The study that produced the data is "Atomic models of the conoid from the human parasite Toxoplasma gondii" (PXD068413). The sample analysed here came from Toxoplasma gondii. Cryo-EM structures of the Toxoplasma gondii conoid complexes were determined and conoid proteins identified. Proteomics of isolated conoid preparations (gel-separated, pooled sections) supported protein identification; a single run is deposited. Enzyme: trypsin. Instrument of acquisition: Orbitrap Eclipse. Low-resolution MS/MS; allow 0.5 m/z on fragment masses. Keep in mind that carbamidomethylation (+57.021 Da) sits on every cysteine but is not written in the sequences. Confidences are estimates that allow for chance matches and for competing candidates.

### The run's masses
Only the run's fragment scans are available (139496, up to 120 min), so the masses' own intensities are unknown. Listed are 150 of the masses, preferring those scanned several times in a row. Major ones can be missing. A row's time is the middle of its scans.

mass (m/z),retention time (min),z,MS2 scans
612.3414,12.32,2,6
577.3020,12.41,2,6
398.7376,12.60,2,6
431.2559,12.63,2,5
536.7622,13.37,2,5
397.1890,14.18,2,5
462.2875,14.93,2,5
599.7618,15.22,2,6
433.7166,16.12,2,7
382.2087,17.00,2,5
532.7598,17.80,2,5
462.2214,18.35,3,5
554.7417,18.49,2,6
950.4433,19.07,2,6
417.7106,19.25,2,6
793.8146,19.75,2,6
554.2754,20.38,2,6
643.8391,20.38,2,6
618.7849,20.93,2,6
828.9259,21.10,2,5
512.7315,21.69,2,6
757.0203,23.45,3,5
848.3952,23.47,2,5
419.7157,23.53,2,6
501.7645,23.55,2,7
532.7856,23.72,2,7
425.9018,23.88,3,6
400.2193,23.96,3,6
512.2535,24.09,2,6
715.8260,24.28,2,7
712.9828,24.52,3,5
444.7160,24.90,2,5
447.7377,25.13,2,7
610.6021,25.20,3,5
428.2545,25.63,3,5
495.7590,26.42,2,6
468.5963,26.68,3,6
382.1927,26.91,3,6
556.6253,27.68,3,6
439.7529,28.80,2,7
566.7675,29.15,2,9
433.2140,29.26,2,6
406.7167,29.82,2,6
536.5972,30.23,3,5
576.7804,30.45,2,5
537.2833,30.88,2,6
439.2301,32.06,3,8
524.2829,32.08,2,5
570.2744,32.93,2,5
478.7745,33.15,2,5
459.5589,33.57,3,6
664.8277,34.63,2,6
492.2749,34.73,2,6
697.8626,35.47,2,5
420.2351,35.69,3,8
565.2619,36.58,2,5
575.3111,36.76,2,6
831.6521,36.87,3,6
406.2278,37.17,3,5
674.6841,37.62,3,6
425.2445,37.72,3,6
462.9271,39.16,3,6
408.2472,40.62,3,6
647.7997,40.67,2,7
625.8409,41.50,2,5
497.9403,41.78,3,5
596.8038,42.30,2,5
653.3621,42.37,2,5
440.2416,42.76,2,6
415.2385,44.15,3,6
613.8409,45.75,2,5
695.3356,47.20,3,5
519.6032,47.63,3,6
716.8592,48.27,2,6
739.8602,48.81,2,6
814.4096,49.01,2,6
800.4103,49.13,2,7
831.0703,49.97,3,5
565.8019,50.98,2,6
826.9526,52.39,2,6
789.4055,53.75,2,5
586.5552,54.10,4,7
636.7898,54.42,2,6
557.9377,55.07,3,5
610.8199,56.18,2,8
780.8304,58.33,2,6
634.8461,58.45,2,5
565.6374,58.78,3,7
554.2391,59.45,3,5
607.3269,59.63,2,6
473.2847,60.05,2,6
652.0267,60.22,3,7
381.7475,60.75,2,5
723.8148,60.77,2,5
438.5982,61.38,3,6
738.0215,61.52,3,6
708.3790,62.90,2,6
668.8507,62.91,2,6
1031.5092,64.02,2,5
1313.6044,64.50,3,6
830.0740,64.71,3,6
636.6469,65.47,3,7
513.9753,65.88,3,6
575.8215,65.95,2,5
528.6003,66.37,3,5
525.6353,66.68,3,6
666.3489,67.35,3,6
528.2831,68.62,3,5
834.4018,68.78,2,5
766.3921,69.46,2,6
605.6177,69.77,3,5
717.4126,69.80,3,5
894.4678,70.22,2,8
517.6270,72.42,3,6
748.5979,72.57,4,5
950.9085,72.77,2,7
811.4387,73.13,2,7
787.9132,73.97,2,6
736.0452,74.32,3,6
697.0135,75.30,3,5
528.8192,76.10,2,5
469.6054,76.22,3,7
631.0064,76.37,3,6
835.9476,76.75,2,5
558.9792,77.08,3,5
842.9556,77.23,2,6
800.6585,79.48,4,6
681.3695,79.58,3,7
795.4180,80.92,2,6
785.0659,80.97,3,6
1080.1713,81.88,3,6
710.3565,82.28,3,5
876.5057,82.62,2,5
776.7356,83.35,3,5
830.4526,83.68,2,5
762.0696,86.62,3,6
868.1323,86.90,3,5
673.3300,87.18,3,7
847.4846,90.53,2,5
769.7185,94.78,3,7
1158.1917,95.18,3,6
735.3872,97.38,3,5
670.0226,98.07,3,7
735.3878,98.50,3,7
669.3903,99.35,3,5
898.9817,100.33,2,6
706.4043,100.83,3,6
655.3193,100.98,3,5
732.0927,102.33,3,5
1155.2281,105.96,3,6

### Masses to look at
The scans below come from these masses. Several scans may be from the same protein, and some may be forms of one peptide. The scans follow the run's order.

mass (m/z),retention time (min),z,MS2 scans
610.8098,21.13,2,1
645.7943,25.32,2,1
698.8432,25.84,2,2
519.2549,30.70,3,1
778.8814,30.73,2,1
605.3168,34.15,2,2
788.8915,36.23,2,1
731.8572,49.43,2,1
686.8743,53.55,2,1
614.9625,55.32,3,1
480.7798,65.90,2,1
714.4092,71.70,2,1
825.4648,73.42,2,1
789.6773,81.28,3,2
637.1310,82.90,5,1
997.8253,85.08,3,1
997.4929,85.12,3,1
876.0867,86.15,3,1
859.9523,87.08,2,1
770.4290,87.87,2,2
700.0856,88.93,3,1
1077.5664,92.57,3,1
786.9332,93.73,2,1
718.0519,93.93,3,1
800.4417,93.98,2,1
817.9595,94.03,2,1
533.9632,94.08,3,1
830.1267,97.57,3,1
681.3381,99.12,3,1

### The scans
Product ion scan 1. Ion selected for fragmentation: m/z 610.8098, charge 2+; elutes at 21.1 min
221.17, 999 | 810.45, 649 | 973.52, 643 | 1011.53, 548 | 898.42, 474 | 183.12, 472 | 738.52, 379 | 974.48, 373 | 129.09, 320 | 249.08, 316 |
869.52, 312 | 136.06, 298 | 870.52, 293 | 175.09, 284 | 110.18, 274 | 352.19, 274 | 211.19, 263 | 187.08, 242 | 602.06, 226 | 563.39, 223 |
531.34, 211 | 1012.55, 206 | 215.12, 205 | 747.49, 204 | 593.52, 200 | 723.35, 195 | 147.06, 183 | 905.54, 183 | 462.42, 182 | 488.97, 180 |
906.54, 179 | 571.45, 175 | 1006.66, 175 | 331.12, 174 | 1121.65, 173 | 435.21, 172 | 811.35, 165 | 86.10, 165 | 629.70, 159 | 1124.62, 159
Match: VDTGTSETVGVR, probability 0.90
Source protein: HECT-domain (Ubiquitin-transferase) domain-containing protein (TGME49_280660, S8GMU2)
Assignments:
175.09  y1
331.12  y3
531.34  y5
747.49  y7
905.54  y9
1006.66  y10
1121.65  y11
215.12  b2
187.08  a2
602.06  parent-H2O 2+

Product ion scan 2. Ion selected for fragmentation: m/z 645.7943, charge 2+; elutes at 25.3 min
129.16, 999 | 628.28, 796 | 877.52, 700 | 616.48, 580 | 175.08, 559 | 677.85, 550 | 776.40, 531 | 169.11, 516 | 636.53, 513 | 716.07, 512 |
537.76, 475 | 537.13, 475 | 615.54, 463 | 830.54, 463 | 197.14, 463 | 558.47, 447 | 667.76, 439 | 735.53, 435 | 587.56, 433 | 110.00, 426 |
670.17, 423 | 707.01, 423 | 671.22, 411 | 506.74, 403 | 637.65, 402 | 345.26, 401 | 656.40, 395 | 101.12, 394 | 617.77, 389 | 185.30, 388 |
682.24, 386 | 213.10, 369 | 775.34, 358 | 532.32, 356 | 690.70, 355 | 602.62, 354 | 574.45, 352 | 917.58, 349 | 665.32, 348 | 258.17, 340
Match: EEDSNELEVAR, probability 0.99
Source protein: HECT-domain (Ubiquitin-transferase) domain-containing protein (TGME49_280660, S8GMU2)
Assignments:
175.08  y1
345.26  y3
587.56  y5
830.54  y7
917.58  y8
636.53  parent-H2O 2+

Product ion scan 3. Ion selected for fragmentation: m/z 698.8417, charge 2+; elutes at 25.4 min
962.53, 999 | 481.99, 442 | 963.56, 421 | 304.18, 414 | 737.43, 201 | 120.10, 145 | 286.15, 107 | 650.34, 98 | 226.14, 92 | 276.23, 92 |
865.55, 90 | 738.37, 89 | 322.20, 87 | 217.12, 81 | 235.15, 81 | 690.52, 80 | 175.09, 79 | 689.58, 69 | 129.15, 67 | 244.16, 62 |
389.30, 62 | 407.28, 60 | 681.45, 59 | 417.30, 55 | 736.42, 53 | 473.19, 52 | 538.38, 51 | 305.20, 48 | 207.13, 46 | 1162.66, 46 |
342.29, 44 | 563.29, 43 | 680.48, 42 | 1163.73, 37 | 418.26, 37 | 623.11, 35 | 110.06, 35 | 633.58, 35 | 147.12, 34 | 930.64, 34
Match: FSSLPQSSSAETR, probability 0.98
Source protein: Uncharacterized protein (TGME49_251590, S8GA80)
Assignments:
175.09  y1
276.23  y2
563.29  y5
650.34  y6
737.43  y7
865.55  y8
962.53  y9
481.99  y9 2+
538.38  y10 2+
1162.66  y11
235.15  b2
322.20  b3
217.12  b2-H2O
304.18  b3-H2O
417.30  b4-H2O
207.13  a2
407.28  a4
738.37  y7 isotope
963.56  y9 isotope
1163.73  y11 isotope

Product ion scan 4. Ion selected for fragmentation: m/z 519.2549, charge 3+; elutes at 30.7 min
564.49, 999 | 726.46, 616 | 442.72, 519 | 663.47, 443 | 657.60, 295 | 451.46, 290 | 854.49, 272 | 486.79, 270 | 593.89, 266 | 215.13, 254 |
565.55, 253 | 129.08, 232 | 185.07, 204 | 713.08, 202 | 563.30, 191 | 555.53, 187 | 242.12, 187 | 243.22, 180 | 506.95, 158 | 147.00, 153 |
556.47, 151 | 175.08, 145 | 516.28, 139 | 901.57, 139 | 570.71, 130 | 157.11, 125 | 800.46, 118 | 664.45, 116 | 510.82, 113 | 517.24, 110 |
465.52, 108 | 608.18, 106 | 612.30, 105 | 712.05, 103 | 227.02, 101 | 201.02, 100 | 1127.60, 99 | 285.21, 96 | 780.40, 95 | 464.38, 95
Match: IEGEPETHVNFQR, probability 0.99
Source protein: Uncharacterized protein (TGME49_251590, S8GA80)
Assignments:
175.08  y1
663.47  y5
800.46  y6
901.57  y7
451.46  y7 2+
1127.60  y9
657.60  y11 2+
157.11  y1-H2O
285.21  y2-H2O
506.95  y8-H2O 2+
555.53  y9-H2O 2+
713.08  y12-H2O 2+
215.13  a2 or b4 2+
442.72  y7-H2O 2+ or y7-NH3 2+
564.49  y9 2+ or y4
664.45  y5 isotope

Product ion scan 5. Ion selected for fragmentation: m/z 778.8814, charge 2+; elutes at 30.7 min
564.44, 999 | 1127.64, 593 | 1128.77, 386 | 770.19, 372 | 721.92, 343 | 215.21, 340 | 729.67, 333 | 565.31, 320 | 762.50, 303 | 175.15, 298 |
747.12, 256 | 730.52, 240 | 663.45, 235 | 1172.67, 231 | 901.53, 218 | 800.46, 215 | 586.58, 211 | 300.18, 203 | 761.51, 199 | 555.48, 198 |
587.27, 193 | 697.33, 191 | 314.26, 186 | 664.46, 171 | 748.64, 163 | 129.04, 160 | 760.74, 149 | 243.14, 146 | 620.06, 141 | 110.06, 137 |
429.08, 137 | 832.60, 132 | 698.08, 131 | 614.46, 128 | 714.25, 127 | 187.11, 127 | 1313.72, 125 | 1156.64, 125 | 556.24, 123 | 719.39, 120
Match: IEGEPETHVNFQR isolated at M+1, probability 0.99
Source protein: Uncharacterized protein (TGME49_251590, S8GA80)
Assignments:
175.15  y1
663.45  y5
800.46  y6
901.53  y7
1127.64  y9
1313.72  y11
721.92  y12 2+
243.14  b2
300.18  b3
555.48  y9-H2O 2+
620.06  y10-H2O 2+
215.21  a2
564.44  y4 or y9 2+
110.06  imm. H
1128.77  y9 isotope

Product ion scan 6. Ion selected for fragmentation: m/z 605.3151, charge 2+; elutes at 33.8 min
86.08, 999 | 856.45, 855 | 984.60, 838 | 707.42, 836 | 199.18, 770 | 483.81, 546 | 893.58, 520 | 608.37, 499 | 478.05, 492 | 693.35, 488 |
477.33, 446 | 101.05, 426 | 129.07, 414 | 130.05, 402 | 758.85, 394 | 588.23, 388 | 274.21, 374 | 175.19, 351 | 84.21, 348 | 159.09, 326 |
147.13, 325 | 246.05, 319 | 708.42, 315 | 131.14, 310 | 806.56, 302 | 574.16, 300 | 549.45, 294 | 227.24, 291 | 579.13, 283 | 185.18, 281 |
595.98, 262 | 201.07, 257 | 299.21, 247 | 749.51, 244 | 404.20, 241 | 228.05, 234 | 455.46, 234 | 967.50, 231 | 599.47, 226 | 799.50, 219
Match: SASASVVTFGQR, probability 0.99
Source protein: HECT-domain (Ubiquitin-transferase) domain-containing protein (TGME49_280660, S8GMU2)
Assignments:
175.19  y1
608.37  y5
707.42  y6
806.56  y7
893.58  y8
159.09  b2
246.05  b3
404.20  b5
299.21  b4-H2O
708.42  y6 isotope

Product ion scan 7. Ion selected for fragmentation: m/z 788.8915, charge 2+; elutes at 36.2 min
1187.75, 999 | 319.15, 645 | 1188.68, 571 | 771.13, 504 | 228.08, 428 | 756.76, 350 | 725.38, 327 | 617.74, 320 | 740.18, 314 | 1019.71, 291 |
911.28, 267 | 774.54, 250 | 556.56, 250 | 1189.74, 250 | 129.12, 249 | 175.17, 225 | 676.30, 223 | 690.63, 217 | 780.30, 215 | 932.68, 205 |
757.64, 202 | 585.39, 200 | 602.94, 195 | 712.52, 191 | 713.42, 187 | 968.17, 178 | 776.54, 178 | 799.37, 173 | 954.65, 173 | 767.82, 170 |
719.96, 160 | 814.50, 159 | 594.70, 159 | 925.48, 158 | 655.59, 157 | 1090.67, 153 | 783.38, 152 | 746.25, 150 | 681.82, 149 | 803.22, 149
Match: SCAAPASSASASIAAVR, probability 0.90
Source protein: HECT-domain (Ubiquitin-transferase) domain-containing protein (TGME49_280660, S8GMU2)
Assignments:
175.17  y1
774.54  y8
932.68  y10
1019.71  y11
1090.67  y12
1187.75  y13
594.70  y13 2+
319.15  b3
585.39  y13-H2O 2+
780.30  parent-H2O 2+
1188.68  y13 isotope

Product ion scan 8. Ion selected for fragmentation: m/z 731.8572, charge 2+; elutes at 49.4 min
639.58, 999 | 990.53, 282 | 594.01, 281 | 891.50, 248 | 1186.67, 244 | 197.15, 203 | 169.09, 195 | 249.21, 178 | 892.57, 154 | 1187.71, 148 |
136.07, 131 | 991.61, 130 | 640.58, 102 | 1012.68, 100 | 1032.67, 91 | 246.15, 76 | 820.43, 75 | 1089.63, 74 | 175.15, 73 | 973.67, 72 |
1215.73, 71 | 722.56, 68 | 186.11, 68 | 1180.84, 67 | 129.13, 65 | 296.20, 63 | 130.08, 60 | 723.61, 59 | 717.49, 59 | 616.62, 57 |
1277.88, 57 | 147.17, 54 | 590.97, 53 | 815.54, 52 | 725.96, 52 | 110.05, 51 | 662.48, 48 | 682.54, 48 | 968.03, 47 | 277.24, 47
Match: YLPVVAEEEEER, probability 0.99
Source protein: Uncharacterized protein (TGME49_251590, S8GA80)
Assignments:
175.15  y1
820.43  y6
891.50  y7
990.53  y8
1089.63  y9
1186.67  y10
594.01  y10 2+
277.24  b2
1012.68  b9-H2O
249.21  a2
892.57  y7 isotope
991.61  y8 isotope
1187.71  y10 isotope

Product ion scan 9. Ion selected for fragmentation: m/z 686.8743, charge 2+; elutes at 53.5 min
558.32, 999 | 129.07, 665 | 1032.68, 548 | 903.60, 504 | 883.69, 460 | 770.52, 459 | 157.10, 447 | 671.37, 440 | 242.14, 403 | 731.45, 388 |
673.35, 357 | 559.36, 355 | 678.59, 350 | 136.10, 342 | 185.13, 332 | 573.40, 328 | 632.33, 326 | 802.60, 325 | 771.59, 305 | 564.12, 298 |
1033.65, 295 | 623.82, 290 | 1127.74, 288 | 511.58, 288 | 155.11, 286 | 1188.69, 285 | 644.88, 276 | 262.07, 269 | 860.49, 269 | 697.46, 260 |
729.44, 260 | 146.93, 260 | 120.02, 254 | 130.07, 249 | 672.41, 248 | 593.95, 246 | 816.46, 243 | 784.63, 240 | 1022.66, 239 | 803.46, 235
Match: ALGVETAVVSDGVR, probability 0.99
Source protein: HECT-domain (Ubiquitin-transferase) domain-containing protein (TGME49_280660, S8GMU2)
Assignments:
632.33  y6
731.45  y7
802.60  y8
903.60  y9
1032.68  y10
1188.69  y12
185.13  b2
242.14  b3
157.10  a2 or y1-H2O
1033.65  y10 isotope

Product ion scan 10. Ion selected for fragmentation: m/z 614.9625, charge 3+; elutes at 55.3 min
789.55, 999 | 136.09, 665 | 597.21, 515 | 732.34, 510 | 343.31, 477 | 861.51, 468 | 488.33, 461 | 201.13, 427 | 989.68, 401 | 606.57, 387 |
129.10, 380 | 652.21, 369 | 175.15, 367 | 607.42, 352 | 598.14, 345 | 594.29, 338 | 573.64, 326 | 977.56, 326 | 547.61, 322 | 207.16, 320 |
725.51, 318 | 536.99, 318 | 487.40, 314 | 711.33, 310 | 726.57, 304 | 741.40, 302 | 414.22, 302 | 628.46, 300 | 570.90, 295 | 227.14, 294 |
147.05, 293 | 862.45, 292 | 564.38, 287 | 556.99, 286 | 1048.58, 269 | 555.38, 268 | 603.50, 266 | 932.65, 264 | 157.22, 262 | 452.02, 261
Match: AIEQADLLQEEDESPR, probability 0.90
Assignments:
175.15  y1
488.33  y4
603.50  y5
732.34  y6
861.51  y7
628.46  b6
741.40  b7
157.22  a2 or y1-H2O
862.45  y7 isotope

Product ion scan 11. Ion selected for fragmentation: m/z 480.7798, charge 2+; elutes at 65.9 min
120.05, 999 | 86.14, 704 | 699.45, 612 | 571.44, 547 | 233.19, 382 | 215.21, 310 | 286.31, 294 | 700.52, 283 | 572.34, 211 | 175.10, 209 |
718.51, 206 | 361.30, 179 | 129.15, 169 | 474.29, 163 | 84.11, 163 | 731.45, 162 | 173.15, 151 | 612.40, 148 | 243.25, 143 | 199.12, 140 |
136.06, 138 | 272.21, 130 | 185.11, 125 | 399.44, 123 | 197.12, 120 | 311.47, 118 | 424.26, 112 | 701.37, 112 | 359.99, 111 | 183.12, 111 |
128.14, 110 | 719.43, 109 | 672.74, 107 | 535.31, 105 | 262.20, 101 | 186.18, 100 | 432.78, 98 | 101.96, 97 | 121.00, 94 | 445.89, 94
Match: ELFPLVSR, probability 0.99
Source protein: HECT-domain (Ubiquitin-transferase) domain-containing protein (TGME49_280660, S8GMU2)
Assignments:
175.10  y1
262.20  y2
361.30  y3
474.29  y4
571.44  y5
286.31  y5 2+
718.51  y6
359.99  y6 2+
243.25  b2
699.45  b6
215.21  a2
86.14  imm. L/I
120.05  imm. F
572.34  y5 isotope
719.43  y6 isotope

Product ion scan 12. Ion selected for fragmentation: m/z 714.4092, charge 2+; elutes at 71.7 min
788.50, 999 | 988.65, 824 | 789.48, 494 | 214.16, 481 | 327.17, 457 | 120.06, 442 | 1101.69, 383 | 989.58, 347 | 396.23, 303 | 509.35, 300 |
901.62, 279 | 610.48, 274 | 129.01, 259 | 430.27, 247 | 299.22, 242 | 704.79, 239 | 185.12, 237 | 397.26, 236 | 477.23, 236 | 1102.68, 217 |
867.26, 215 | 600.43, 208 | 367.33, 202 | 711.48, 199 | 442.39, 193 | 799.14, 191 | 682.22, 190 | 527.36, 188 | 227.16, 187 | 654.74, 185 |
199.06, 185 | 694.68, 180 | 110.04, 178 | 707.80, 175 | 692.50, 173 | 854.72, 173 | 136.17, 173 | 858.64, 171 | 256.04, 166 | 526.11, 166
Match: AAALLSLPVDGSVSK, probability 0.90
Source protein: HECT-domain (Ubiquitin-transferase) domain-containing protein (TGME49_280660, S8GMU2)
Assignments:
477.23  y5
788.50  y8
901.62  y9
988.65  y10
1101.69  y11
214.16  b3
327.17  b4
527.36  b6
509.35  b6-H2O
299.22  a4
789.48  y8 isotope
989.58  y10 isotope
1102.68  y11 isotope

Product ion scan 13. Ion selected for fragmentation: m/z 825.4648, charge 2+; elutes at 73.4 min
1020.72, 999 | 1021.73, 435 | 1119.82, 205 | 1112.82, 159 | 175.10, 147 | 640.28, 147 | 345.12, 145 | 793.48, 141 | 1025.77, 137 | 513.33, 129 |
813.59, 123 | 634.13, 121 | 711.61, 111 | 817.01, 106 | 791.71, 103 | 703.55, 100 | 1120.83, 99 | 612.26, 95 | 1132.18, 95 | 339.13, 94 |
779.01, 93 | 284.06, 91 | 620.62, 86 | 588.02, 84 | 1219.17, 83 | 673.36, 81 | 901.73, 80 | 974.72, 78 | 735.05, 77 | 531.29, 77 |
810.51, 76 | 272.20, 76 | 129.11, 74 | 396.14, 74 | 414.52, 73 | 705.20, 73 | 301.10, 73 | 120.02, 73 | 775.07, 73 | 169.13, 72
Match: ASGESVVPLVAPSALPR, probability 0.99
Source protein: HECT-domain (Ubiquitin-transferase) domain-containing protein (TGME49_280660, S8GMU2)
Assignments:
175.10  y1
272.20  y2
640.28  y6
711.61  y7
810.51  y8
1020.72  y10
1119.82  y11
345.12  b4
531.29  b6
793.48  y8-NH3
513.33  b6-H2O
612.26  b7-H2O
1021.73  y10 isotope
1120.83  y11 isotope

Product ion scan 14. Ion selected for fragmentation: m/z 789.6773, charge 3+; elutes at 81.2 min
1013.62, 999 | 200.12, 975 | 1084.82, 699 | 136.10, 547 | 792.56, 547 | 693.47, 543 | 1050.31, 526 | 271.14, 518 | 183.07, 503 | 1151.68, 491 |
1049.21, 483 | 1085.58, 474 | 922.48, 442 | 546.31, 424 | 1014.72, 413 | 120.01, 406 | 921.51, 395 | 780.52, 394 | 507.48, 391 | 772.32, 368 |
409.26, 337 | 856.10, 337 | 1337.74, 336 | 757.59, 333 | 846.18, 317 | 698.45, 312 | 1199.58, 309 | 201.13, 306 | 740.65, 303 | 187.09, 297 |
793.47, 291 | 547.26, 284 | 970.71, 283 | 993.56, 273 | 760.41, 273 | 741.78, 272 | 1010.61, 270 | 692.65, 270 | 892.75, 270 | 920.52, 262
Match: AQAAGEEEEDWTEEVFHFSR, probability 0.99
Source protein: Uncharacterized protein (TGME49_251590, S8GA80)
Assignments:
409.26  y3
546.31  y4
693.47  y5
792.56  y6
921.51  y7
1050.31  y8
1151.68  y9
1337.74  y10
856.10  y13 2+
920.52  y14 2+
1013.62  y16 2+
1049.21  y17 2+
1084.82  y18 2+
200.12  b2
271.14  b3
760.41  y19-H2O 3+ or y19-NH3 3+
120.01  imm. F
793.47  y6 isotope

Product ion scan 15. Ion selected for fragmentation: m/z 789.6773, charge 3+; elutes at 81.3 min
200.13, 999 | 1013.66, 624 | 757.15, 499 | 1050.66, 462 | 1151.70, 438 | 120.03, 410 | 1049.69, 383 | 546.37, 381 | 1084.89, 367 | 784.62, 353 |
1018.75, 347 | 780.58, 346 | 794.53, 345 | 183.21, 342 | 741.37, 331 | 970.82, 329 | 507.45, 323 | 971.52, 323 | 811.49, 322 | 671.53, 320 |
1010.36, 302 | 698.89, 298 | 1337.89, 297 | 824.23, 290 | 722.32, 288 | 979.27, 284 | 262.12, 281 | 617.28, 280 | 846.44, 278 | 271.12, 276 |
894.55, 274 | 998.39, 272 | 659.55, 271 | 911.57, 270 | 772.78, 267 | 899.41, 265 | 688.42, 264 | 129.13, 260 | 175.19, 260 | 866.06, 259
Same precursor as scan 14 and at about the same time. Recurring here: that scan's b2, b3, y4, y8, y9, y10, y16 2+ and y18 2+.
Match: AQAAGEEEEDWTEEVFHFSR, probability 0.90
Source protein: Uncharacterized protein (TGME49_251590, S8GA80)
Assignments:
175.19  y1
262.12  y2
546.37  y4
1050.66  y8
1151.70  y9
1337.89  y10
1013.66  y16 2+
1084.89  y18 2+
200.13  b2
271.12  b3
659.55  b12 2+
183.21  b2-NH3
911.57  b16 2+ or y14-H2O 2+
120.03  imm. F

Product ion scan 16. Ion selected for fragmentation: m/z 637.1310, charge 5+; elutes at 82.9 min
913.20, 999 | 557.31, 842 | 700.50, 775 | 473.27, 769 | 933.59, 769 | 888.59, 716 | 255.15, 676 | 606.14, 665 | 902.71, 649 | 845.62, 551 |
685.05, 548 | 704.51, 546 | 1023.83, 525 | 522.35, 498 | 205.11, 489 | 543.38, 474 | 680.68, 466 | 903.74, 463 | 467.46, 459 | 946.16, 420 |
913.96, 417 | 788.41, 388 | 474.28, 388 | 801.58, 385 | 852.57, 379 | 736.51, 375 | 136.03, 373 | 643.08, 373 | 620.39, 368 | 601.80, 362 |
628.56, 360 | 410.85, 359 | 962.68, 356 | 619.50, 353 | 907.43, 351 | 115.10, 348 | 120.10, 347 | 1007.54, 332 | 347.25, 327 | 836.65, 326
Match: AAGM(+15.99)VPLRQPVEIDGALYHTLPTEFFHR, probability 0.90
Source protein: Uncharacterized protein (TGME49_251590, S8GA80)
Assignments:
836.65  y6
933.59  y7
902.71  y15 2+
1023.83  y17 2+
913.20  y23 3+
946.16  y24 3+
347.25  b4
543.38  b6
115.10  a2
120.10  imm. F
136.03  imm. Y

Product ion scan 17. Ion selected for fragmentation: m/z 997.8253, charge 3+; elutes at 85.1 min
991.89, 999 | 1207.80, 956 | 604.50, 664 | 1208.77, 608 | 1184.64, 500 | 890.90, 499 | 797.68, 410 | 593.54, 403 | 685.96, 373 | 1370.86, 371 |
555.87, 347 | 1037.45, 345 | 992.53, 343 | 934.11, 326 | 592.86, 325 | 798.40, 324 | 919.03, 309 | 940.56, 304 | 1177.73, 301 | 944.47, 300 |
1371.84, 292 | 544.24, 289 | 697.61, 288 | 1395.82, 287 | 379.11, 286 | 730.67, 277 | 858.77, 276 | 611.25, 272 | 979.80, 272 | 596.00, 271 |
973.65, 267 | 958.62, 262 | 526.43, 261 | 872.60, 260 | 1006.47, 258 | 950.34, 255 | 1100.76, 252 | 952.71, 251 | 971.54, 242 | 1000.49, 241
Match: QPSTFSM(+15.99)EEASPAAAVYPHDLVSLASLR isolated at M+1, probability 0.90
Source protein: HECT-domain (Ubiquitin-transferase) domain-containing protein (TGME49_280660, S8GMU2)
Assignments:
858.77  y8
973.65  y9
1207.80  y11
604.50  y11 2+
1370.86  y12
685.96  y12 2+
890.90  y17 2+
934.11  y18 2+
544.24  b5-NH3
1000.49  b19-H2O 2+
555.87  y10 2+ or y16-H2O 3+
991.89  parent-H2O 3+
1208.77  y11 isotope
1371.84  y12 isotope

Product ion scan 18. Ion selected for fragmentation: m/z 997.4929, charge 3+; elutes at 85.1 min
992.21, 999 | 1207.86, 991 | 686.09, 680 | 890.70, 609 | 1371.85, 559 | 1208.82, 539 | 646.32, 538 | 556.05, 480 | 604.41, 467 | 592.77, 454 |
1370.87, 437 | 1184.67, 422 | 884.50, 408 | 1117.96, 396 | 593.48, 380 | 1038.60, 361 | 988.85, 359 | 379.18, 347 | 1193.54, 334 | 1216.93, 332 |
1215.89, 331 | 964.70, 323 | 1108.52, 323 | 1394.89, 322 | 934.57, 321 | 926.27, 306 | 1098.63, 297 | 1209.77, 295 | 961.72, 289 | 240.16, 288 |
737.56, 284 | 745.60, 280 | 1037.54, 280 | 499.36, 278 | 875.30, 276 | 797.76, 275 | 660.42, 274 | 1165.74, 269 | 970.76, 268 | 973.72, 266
Match: QPSTFSM(+15.99)EEASPAAAVYPHDLVSLASLR, probability 0.90
Source protein: HECT-domain (Ubiquitin-transferase) domain-containing protein (TGME49_280660, S8GMU2)
Assignments:
646.32  y6
745.60  y7
973.72  y9
1207.86  y11
604.41  y11 2+
1370.87  y12
686.09  y12 2+
890.70  y17 2+
1098.63  y21 2+
1215.89  y23 2+
1216.93  b23 2+
797.76  y15-H2O 2+
1193.54  b11-H2O
1208.82  y11 isotope

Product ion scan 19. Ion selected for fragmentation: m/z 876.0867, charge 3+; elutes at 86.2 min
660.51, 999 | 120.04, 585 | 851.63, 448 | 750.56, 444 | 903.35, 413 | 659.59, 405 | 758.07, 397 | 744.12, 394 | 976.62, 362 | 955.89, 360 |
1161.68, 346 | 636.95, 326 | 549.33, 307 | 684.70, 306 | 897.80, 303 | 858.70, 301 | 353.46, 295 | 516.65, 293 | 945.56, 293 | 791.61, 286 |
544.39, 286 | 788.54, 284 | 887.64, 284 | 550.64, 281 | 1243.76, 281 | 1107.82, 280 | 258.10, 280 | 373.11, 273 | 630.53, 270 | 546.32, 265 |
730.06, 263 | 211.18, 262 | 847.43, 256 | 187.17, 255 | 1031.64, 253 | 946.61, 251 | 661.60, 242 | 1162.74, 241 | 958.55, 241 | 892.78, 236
Match: LPVAYDPFQEFSDGNASQGGASQLK, probability 0.90
Source protein: HECT-domain (Ubiquitin-transferase) domain-containing protein (TGME49_280660, S8GMU2)
Assignments:
546.32  y5
788.54  y8
211.18  b2
544.39  b5
659.59  b6
903.35  b8
1031.64  b9
550.64  y12-H2O 2+
660.51  y7 or y14 2+
120.04  imm. F

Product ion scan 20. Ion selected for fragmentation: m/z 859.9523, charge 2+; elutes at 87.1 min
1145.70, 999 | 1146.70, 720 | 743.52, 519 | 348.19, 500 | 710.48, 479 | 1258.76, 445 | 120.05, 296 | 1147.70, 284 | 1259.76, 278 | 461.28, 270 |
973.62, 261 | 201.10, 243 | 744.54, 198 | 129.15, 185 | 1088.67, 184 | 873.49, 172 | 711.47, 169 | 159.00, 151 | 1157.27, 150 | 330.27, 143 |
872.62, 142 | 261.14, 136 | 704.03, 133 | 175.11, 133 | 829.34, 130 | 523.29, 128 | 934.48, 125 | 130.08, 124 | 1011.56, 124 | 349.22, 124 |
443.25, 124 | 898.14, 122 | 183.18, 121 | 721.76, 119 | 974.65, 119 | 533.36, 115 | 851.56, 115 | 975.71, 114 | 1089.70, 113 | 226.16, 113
Match: EAFLLGDTEPLSAISR, probability 0.99
Source protein: HECT-domain (Ubiquitin-transferase) domain-containing protein (TGME49_280660, S8GMU2)
Assignments:
175.11  y1
533.36  y5
743.52  y7
872.62  y8
973.62  y9
1088.67  y10
1145.70  y11
1258.76  y12
201.10  b2
348.19  b3
461.28  b4
183.18  b2-H2O
330.27  b3-H2O
443.25  b4-H2O
120.05  imm. F
744.54  y7 isotope
974.65  y9 isotope
1089.70  y10 isotope
1146.70  y11 isotope
1259.76  y12 isotope

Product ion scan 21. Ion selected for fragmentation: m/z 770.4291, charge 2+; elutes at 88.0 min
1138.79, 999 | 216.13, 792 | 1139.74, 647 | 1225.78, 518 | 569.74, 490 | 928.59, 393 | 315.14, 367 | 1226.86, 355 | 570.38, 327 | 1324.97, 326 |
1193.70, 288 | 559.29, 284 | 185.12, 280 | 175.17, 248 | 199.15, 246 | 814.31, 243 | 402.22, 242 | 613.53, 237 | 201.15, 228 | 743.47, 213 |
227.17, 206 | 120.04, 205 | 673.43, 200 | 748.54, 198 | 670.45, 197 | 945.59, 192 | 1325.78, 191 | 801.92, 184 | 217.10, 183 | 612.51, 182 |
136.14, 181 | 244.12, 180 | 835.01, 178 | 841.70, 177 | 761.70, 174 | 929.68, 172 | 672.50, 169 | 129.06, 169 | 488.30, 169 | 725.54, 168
Match: SQVSPLGQALAALER, probability 0.99
Source protein: HECT-domain (Ubiquitin-transferase) domain-containing protein (TGME49_280660, S8GMU2)
Assignments:
175.17  y1
488.30  y4
559.29  y5
672.50  y6
743.47  y7
928.59  y9
1138.79  y11
569.74  y11 2+
1225.78  y12
613.53  y12 2+
1324.97  y13
216.13  b2
315.14  b3
402.22  b4
612.51  b6
725.54  y7-H2O
199.15  b2-NH3
761.70  parent-H2O 2+
929.68  y9 isotope
1139.74  y11 isotope
1226.86  y12 isotope
1325.78  y13 isotope

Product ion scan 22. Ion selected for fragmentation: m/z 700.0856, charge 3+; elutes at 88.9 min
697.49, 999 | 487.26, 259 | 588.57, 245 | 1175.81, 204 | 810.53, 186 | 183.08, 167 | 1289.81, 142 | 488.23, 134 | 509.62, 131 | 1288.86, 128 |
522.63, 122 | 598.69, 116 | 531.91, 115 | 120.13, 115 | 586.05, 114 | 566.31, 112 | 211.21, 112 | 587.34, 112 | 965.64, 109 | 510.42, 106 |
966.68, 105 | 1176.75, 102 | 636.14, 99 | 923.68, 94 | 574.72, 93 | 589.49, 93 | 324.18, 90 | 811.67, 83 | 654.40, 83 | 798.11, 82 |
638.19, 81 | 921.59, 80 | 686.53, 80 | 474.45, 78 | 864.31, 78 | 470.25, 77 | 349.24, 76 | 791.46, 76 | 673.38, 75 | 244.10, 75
Match: TGPEIRPLTPLLLPLPGSAR, probability 0.90
Source protein: HECT-domain (Ubiquitin-transferase) domain-containing protein (TGME49_280660, S8GMU2)
Assignments:
487.26  y5
244.10  y5 2+
697.49  y7
349.24  y7 2+
810.53  y8
923.68  y9
654.40  b6
965.64  b9
531.91  b10 2+
1175.81  b11
588.57  b11 2+
1288.86  b12
470.25  y5-NH3
474.45  b9-H2O 2+
636.14  b12-H2O 2+
811.67  y8 isotope
1176.75  b11 isotope

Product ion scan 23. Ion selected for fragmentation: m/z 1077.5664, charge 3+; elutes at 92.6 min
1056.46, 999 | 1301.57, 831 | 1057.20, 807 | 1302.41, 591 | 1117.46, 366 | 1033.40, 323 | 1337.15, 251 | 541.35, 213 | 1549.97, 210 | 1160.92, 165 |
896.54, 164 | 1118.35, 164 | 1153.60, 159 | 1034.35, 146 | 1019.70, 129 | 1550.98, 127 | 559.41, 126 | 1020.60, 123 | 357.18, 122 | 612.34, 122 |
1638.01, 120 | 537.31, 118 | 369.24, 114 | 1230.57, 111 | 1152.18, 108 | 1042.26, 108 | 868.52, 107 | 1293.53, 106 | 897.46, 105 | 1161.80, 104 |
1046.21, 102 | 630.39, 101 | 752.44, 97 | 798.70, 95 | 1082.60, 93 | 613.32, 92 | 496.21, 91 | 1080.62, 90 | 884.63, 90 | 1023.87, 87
Match: SAESLAAPALSPAPLAFSPSVLASVGSGGPHAASR, probability 0.90
Source protein: HECT-domain (Ubiquitin-transferase) domain-containing protein (TGME49_280660, S8GMU2)
Assignments:
541.35  y5
752.44  y8
896.54  y10
1082.60  y12
1153.60  y13
1549.97  y17
1033.40  y22 2+
1117.46  y24 2+
1160.92  y25 2+
1301.57  y28 2+
559.41  b6
630.39  b7
357.18  b4-H2O
612.34  b7-H2O
1337.15  y29 2+ or b30-H2O 2+
897.46  y10 isotope
1550.98  y17 isotope

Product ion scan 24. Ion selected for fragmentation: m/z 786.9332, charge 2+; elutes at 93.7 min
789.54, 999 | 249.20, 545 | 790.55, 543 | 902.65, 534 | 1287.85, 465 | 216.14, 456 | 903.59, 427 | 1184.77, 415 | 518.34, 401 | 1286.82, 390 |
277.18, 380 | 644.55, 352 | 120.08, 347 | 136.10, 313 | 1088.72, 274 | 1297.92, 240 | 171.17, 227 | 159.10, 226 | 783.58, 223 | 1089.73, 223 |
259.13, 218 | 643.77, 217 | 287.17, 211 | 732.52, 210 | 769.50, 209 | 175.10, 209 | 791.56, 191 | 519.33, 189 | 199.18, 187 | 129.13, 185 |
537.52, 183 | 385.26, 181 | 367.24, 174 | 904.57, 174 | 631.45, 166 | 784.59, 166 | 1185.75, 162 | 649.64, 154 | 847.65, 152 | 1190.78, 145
Match: TGGAPTWLGTLPFVR, probability 0.99
Source protein: HECT-domain (Ubiquitin-transferase) domain-containing protein (TGME49_280660, S8GMU2)
Assignments:
175.10  y1
518.34  y4
631.45  y5
732.52  y6
789.54  y7
902.65  y8
1088.72  y9
1286.82  y11
216.14  b3
287.17  b4
199.18  b3-NH3
367.24  b5-NH3
259.13  a4
120.08  imm. F
790.55  y7 isotope
1089.73  y9 isotope

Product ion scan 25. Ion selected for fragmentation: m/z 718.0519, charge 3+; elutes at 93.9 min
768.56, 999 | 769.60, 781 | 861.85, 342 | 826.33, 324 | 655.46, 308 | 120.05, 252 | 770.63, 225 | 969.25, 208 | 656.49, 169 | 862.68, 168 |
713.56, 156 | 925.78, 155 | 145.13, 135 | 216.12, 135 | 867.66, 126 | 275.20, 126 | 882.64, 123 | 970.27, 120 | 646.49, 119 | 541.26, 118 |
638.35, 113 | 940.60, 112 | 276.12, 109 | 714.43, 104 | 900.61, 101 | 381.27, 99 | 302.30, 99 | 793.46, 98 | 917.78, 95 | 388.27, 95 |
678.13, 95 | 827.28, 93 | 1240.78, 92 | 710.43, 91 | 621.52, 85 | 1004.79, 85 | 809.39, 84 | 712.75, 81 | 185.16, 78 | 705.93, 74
Match: SGASQAIIALGDKFFSSPLSR, probability 0.99
Source protein: HECT-domain (Ubiquitin-transferase) domain-containing protein (TGME49_280660, S8GMU2)
Assignments:
646.49  y6
793.46  y7
940.60  y8
1240.78  y11
826.33  y15 2+
861.85  y16 2+
925.78  y17 2+
969.25  y18 2+
1004.79  y19 2+
145.13  b2
216.12  b3
710.43  b8-H2O
275.20  a4
120.05  imm. F

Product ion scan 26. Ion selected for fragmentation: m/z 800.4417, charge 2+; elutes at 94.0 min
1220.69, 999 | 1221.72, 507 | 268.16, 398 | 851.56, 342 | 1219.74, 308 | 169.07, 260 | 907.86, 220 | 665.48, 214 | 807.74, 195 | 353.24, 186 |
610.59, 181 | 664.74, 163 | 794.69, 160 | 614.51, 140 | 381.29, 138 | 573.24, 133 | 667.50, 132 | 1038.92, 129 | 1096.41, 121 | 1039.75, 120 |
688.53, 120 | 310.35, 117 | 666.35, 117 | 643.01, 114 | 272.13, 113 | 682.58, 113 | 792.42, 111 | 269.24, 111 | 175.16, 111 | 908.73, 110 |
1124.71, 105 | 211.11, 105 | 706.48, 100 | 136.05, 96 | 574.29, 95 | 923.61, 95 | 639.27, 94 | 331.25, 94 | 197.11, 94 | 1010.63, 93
Match: APVLPSLEEAFALSR, probability 0.90
Source protein: Uncharacterized protein (TGME49_251590, S8GA80)
Assignments:
175.16  y1
1219.74  y11
610.59  y11 2+
169.07  b2
268.16  b3
381.29  b4
807.74  b8
353.24  a4

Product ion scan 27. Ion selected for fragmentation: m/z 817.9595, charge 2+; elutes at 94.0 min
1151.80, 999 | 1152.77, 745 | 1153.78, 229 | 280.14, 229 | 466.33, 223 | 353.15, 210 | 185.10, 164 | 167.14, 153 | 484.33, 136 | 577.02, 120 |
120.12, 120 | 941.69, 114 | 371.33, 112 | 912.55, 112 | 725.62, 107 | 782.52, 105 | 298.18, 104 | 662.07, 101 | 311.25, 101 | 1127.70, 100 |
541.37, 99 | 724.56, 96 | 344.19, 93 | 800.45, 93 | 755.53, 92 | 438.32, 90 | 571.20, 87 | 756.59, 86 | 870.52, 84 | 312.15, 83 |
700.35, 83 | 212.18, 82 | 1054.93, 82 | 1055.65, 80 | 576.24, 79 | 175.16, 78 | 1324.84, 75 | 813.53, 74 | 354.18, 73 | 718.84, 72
Match: DAPSLPLADTLGLPVR, probability 0.99
Source protein: HECT-domain (Ubiquitin-transferase) domain-containing protein (TGME49_280660, S8GMU2)
Assignments:
175.16  y1
541.37  y5
755.53  y7
870.52  y8
941.69  y9
1054.93  y10
1151.80  y11
576.24  y11 2+
353.15  b4-H2O
371.33  y3 or b4
466.33  b5-H2O or y4-H2O
484.33  b5 or y4
354.18  b4-H2O isotope
1152.77  y11 isotope

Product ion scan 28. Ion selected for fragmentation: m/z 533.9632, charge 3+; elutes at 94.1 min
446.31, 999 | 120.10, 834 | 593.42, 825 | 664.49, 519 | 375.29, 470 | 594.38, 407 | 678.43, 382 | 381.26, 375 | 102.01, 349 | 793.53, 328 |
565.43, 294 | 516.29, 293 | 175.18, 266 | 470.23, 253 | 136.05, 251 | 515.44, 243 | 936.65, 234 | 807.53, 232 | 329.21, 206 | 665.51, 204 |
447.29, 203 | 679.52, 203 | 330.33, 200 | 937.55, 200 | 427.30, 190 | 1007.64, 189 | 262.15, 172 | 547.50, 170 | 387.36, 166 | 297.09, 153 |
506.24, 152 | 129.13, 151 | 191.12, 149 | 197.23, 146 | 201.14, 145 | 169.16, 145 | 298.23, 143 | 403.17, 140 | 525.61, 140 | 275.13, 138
Same neutral mass as scan 26, at another charge and at about the same time. The peaks in common include that scan's b2, b4, b8 and y1.
Match: APVLPSLEEAFALSR, probability 0.98
Source protein: Uncharacterized protein (TGME49_251590, S8GA80)
Assignments:
175.18  y1
262.15  y2
375.29  y3
446.31  y4
593.42  y5
664.49  y6
793.53  y7
169.16  b2
381.26  b4
565.43  b6
678.43  b7
807.53  b8
936.65  b9
1007.64  b10
120.10  imm. F
447.29  y4 isotope
594.38  y5 isotope
665.51  y6 isotope
679.52  b7 isotope

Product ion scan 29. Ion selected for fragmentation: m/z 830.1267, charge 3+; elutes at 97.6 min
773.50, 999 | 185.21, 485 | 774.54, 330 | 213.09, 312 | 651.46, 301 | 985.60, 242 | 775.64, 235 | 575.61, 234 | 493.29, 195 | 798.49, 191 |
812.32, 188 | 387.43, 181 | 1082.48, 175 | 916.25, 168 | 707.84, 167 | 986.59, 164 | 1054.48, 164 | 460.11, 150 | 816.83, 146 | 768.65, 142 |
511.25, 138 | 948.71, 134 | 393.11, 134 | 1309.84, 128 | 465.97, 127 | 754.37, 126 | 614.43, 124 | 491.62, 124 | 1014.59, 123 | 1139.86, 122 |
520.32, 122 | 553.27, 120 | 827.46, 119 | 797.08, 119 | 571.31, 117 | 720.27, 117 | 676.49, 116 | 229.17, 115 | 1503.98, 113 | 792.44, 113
Match: LVLGPSEFLSHPLIPDPPIYQR, probability 0.90
Source protein: HECT-domain (Ubiquitin-transferase) domain-containing protein (TGME49_280660, S8GMU2)
Assignments:
676.49  y5
773.50  y6
387.43  y6 2+
985.60  y8
493.29  y8 2+
1082.48  y19 2+
213.09  b2
1503.98  b14
185.21  a2
774.54  y6 isotope
986.59  y8 isotope

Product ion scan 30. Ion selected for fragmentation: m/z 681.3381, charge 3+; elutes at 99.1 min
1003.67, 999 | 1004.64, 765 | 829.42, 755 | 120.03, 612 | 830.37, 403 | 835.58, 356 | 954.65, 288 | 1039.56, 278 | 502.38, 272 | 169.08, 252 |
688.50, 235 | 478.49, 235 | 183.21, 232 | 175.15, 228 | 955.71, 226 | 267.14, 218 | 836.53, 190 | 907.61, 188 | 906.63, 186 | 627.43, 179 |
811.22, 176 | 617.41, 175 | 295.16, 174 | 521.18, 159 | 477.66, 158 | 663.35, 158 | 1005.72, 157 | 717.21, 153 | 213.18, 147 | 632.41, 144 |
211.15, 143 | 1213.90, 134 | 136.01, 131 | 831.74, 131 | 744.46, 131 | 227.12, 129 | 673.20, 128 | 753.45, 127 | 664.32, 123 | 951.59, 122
Match: HEDDGQFPLPAFASLLER, probability 0.99
Source protein: HECT-domain (Ubiquitin-transferase) domain-containing protein (TGME49_280660, S8GMU2)
Assignments:
175.15  y1
617.41  y5
688.50  y6
835.58  y7
906.63  y8
1003.67  y9
502.38  y9 2+
1213.90  y11
267.14  b2
829.42  b7
1039.56  b9
120.03  imm. F
830.37  b7 isotope
836.53  y7 isotope
1004.64  y9 isotope

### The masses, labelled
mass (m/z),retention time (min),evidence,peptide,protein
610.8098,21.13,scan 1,VDTGTSETVGVR,HECT-domain (Ubiquitin-transferase) domain-containing protein (S8GMU2)
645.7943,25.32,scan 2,EEDSNELEVAR,HECT-domain (Ubiquitin-transferase) domain-containing protein (S8GMU2)
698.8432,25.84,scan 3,FSSLPQSSSAETR,Uncharacterized protein (S8GA80)
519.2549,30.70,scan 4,IEGEPETHVNFQR,Uncharacterized protein (S8GA80)
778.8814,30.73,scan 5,IEGEPETHVNFQR isolated at M+1,Uncharacterized protein (S8GA80)
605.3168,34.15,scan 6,SASASVVTFGQR,HECT-domain (Ubiquitin-transferase) domain-containing protein (S8GMU2)
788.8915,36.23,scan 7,SCAAPASSASASIAAVR,HECT-domain (Ubiquitin-transferase) domain-containing protein (S8GMU2)
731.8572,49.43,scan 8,YLPVVAEEEEER,Uncharacterized protein (S8GA80)
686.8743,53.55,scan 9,ALGVETAVVSDGVR,HECT-domain (Ubiquitin-transferase) domain-containing protein (S8GMU2)
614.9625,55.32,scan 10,AIEQADLLQEEDESPR,-
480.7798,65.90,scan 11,ELFPLVSR,HECT-domain (Ubiquitin-transferase) domain-containing protein (S8GMU2)
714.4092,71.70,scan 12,AAALLSLPVDGSVSK,HECT-domain (Ubiquitin-transferase) domain-containing protein (S8GMU2)
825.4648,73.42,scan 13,ASGESVVPLVAPSALPR,HECT-domain (Ubiquitin-transferase) domain-containing protein (S8GMU2)
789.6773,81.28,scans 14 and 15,AQAAGEEEEDWTEEVFHFSR,Uncharacterized protein (S8GA80)
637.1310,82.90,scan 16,AAGM(+15.99)VPLRQPVEIDGALYHTLPTEFFHR,Uncharacterized protein (S8GA80)
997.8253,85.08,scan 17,QPSTFSM(+15.99)EEASPAAAVYPHDLVSLASLR isolated at M+1,HECT-domain (Ubiquitin-transferase) domain-containing protein (S8GMU2)
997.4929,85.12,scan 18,QPSTFSM(+15.99)EEASPAAAVYPHDLVSLASLR,HECT-domain (Ubiquitin-transferase) domain-containing protein (S8GMU2)
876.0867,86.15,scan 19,LPVAYDPFQEFSDGNASQGGASQLK,HECT-domain (Ubiquitin-transferase) domain-containing protein (S8GMU2)
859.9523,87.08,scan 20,EAFLLGDTEPLSAISR,HECT-domain (Ubiquitin-transferase) domain-containing protein (S8GMU2)
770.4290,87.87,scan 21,SQVSPLGQALAALER,HECT-domain (Ubiquitin-transferase) domain-containing protein (S8GMU2)
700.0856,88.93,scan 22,TGPEIRPLTPLLLPLPGSAR,HECT-domain (Ubiquitin-transferase) domain-containing protein (S8GMU2)
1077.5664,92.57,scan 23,SAESLAAPALSPAPLAFSPSVLASVGSGGPHAASR,HECT-domain (Ubiquitin-transferase) domain-containing protein (S8GMU2)
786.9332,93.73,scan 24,TGGAPTWLGTLPFVR,HECT-domain (Ubiquitin-transferase) domain-containing protein (S8GMU2)
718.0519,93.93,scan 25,SGASQAIIALGDKFFSSPLSR,HECT-domain (Ubiquitin-transferase) domain-containing protein (S8GMU2)
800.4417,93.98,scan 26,APVLPSLEEAFALSR,Uncharacterized protein (S8GA80)
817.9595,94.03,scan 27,DAPSLPLADTLGLPVR,HECT-domain (Ubiquitin-transferase) domain-containing protein (S8GMU2)
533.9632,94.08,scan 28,APVLPSLEEAFALSR,Uncharacterized protein (S8GA80)
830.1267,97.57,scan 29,LVLGPSEFLSHPLIPDPPIYQR,HECT-domain (Ubiquitin-transferase) domain-containing protein (S8GMU2)
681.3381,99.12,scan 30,HEDDGQFPLPAFASLLER,HECT-domain (Ubiquitin-transferase) domain-containing protein (S8GMU2)

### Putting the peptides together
- Scans 1, 2, 6, 7, 9, 11, 12, 13, 17, 18, 19, 20, 21, 22, 23, 24, 25, 27, 29 and 30: 19 peptides of HECT-domain (Ubiquitin-transferase) domain-containing protein (TGME49_280660, S8GMU2). These scans cover residues 760-787, 1837-1852, 4139-4159, 4544-4560, 4957-4971, 5398-5412, 6618-6632, 7576-7586, 7723-7734, 9353-9364, 9442-9455, 10930-10954, 12276-12283, 13789-13810, 14004-14021, 14123-14138, 15280-15314, 15391-15410 and 15959-15975 of its 17226 residues.
- Scans 3, 4, 5, 8, 14, 15, 16, 26 and 28: 6 peptides of Uncharacterized protein (TGME49_251590, S8GA80). These scans cover residues 253-265, 605-619, 688-727 and 730-762 of its 818 residues.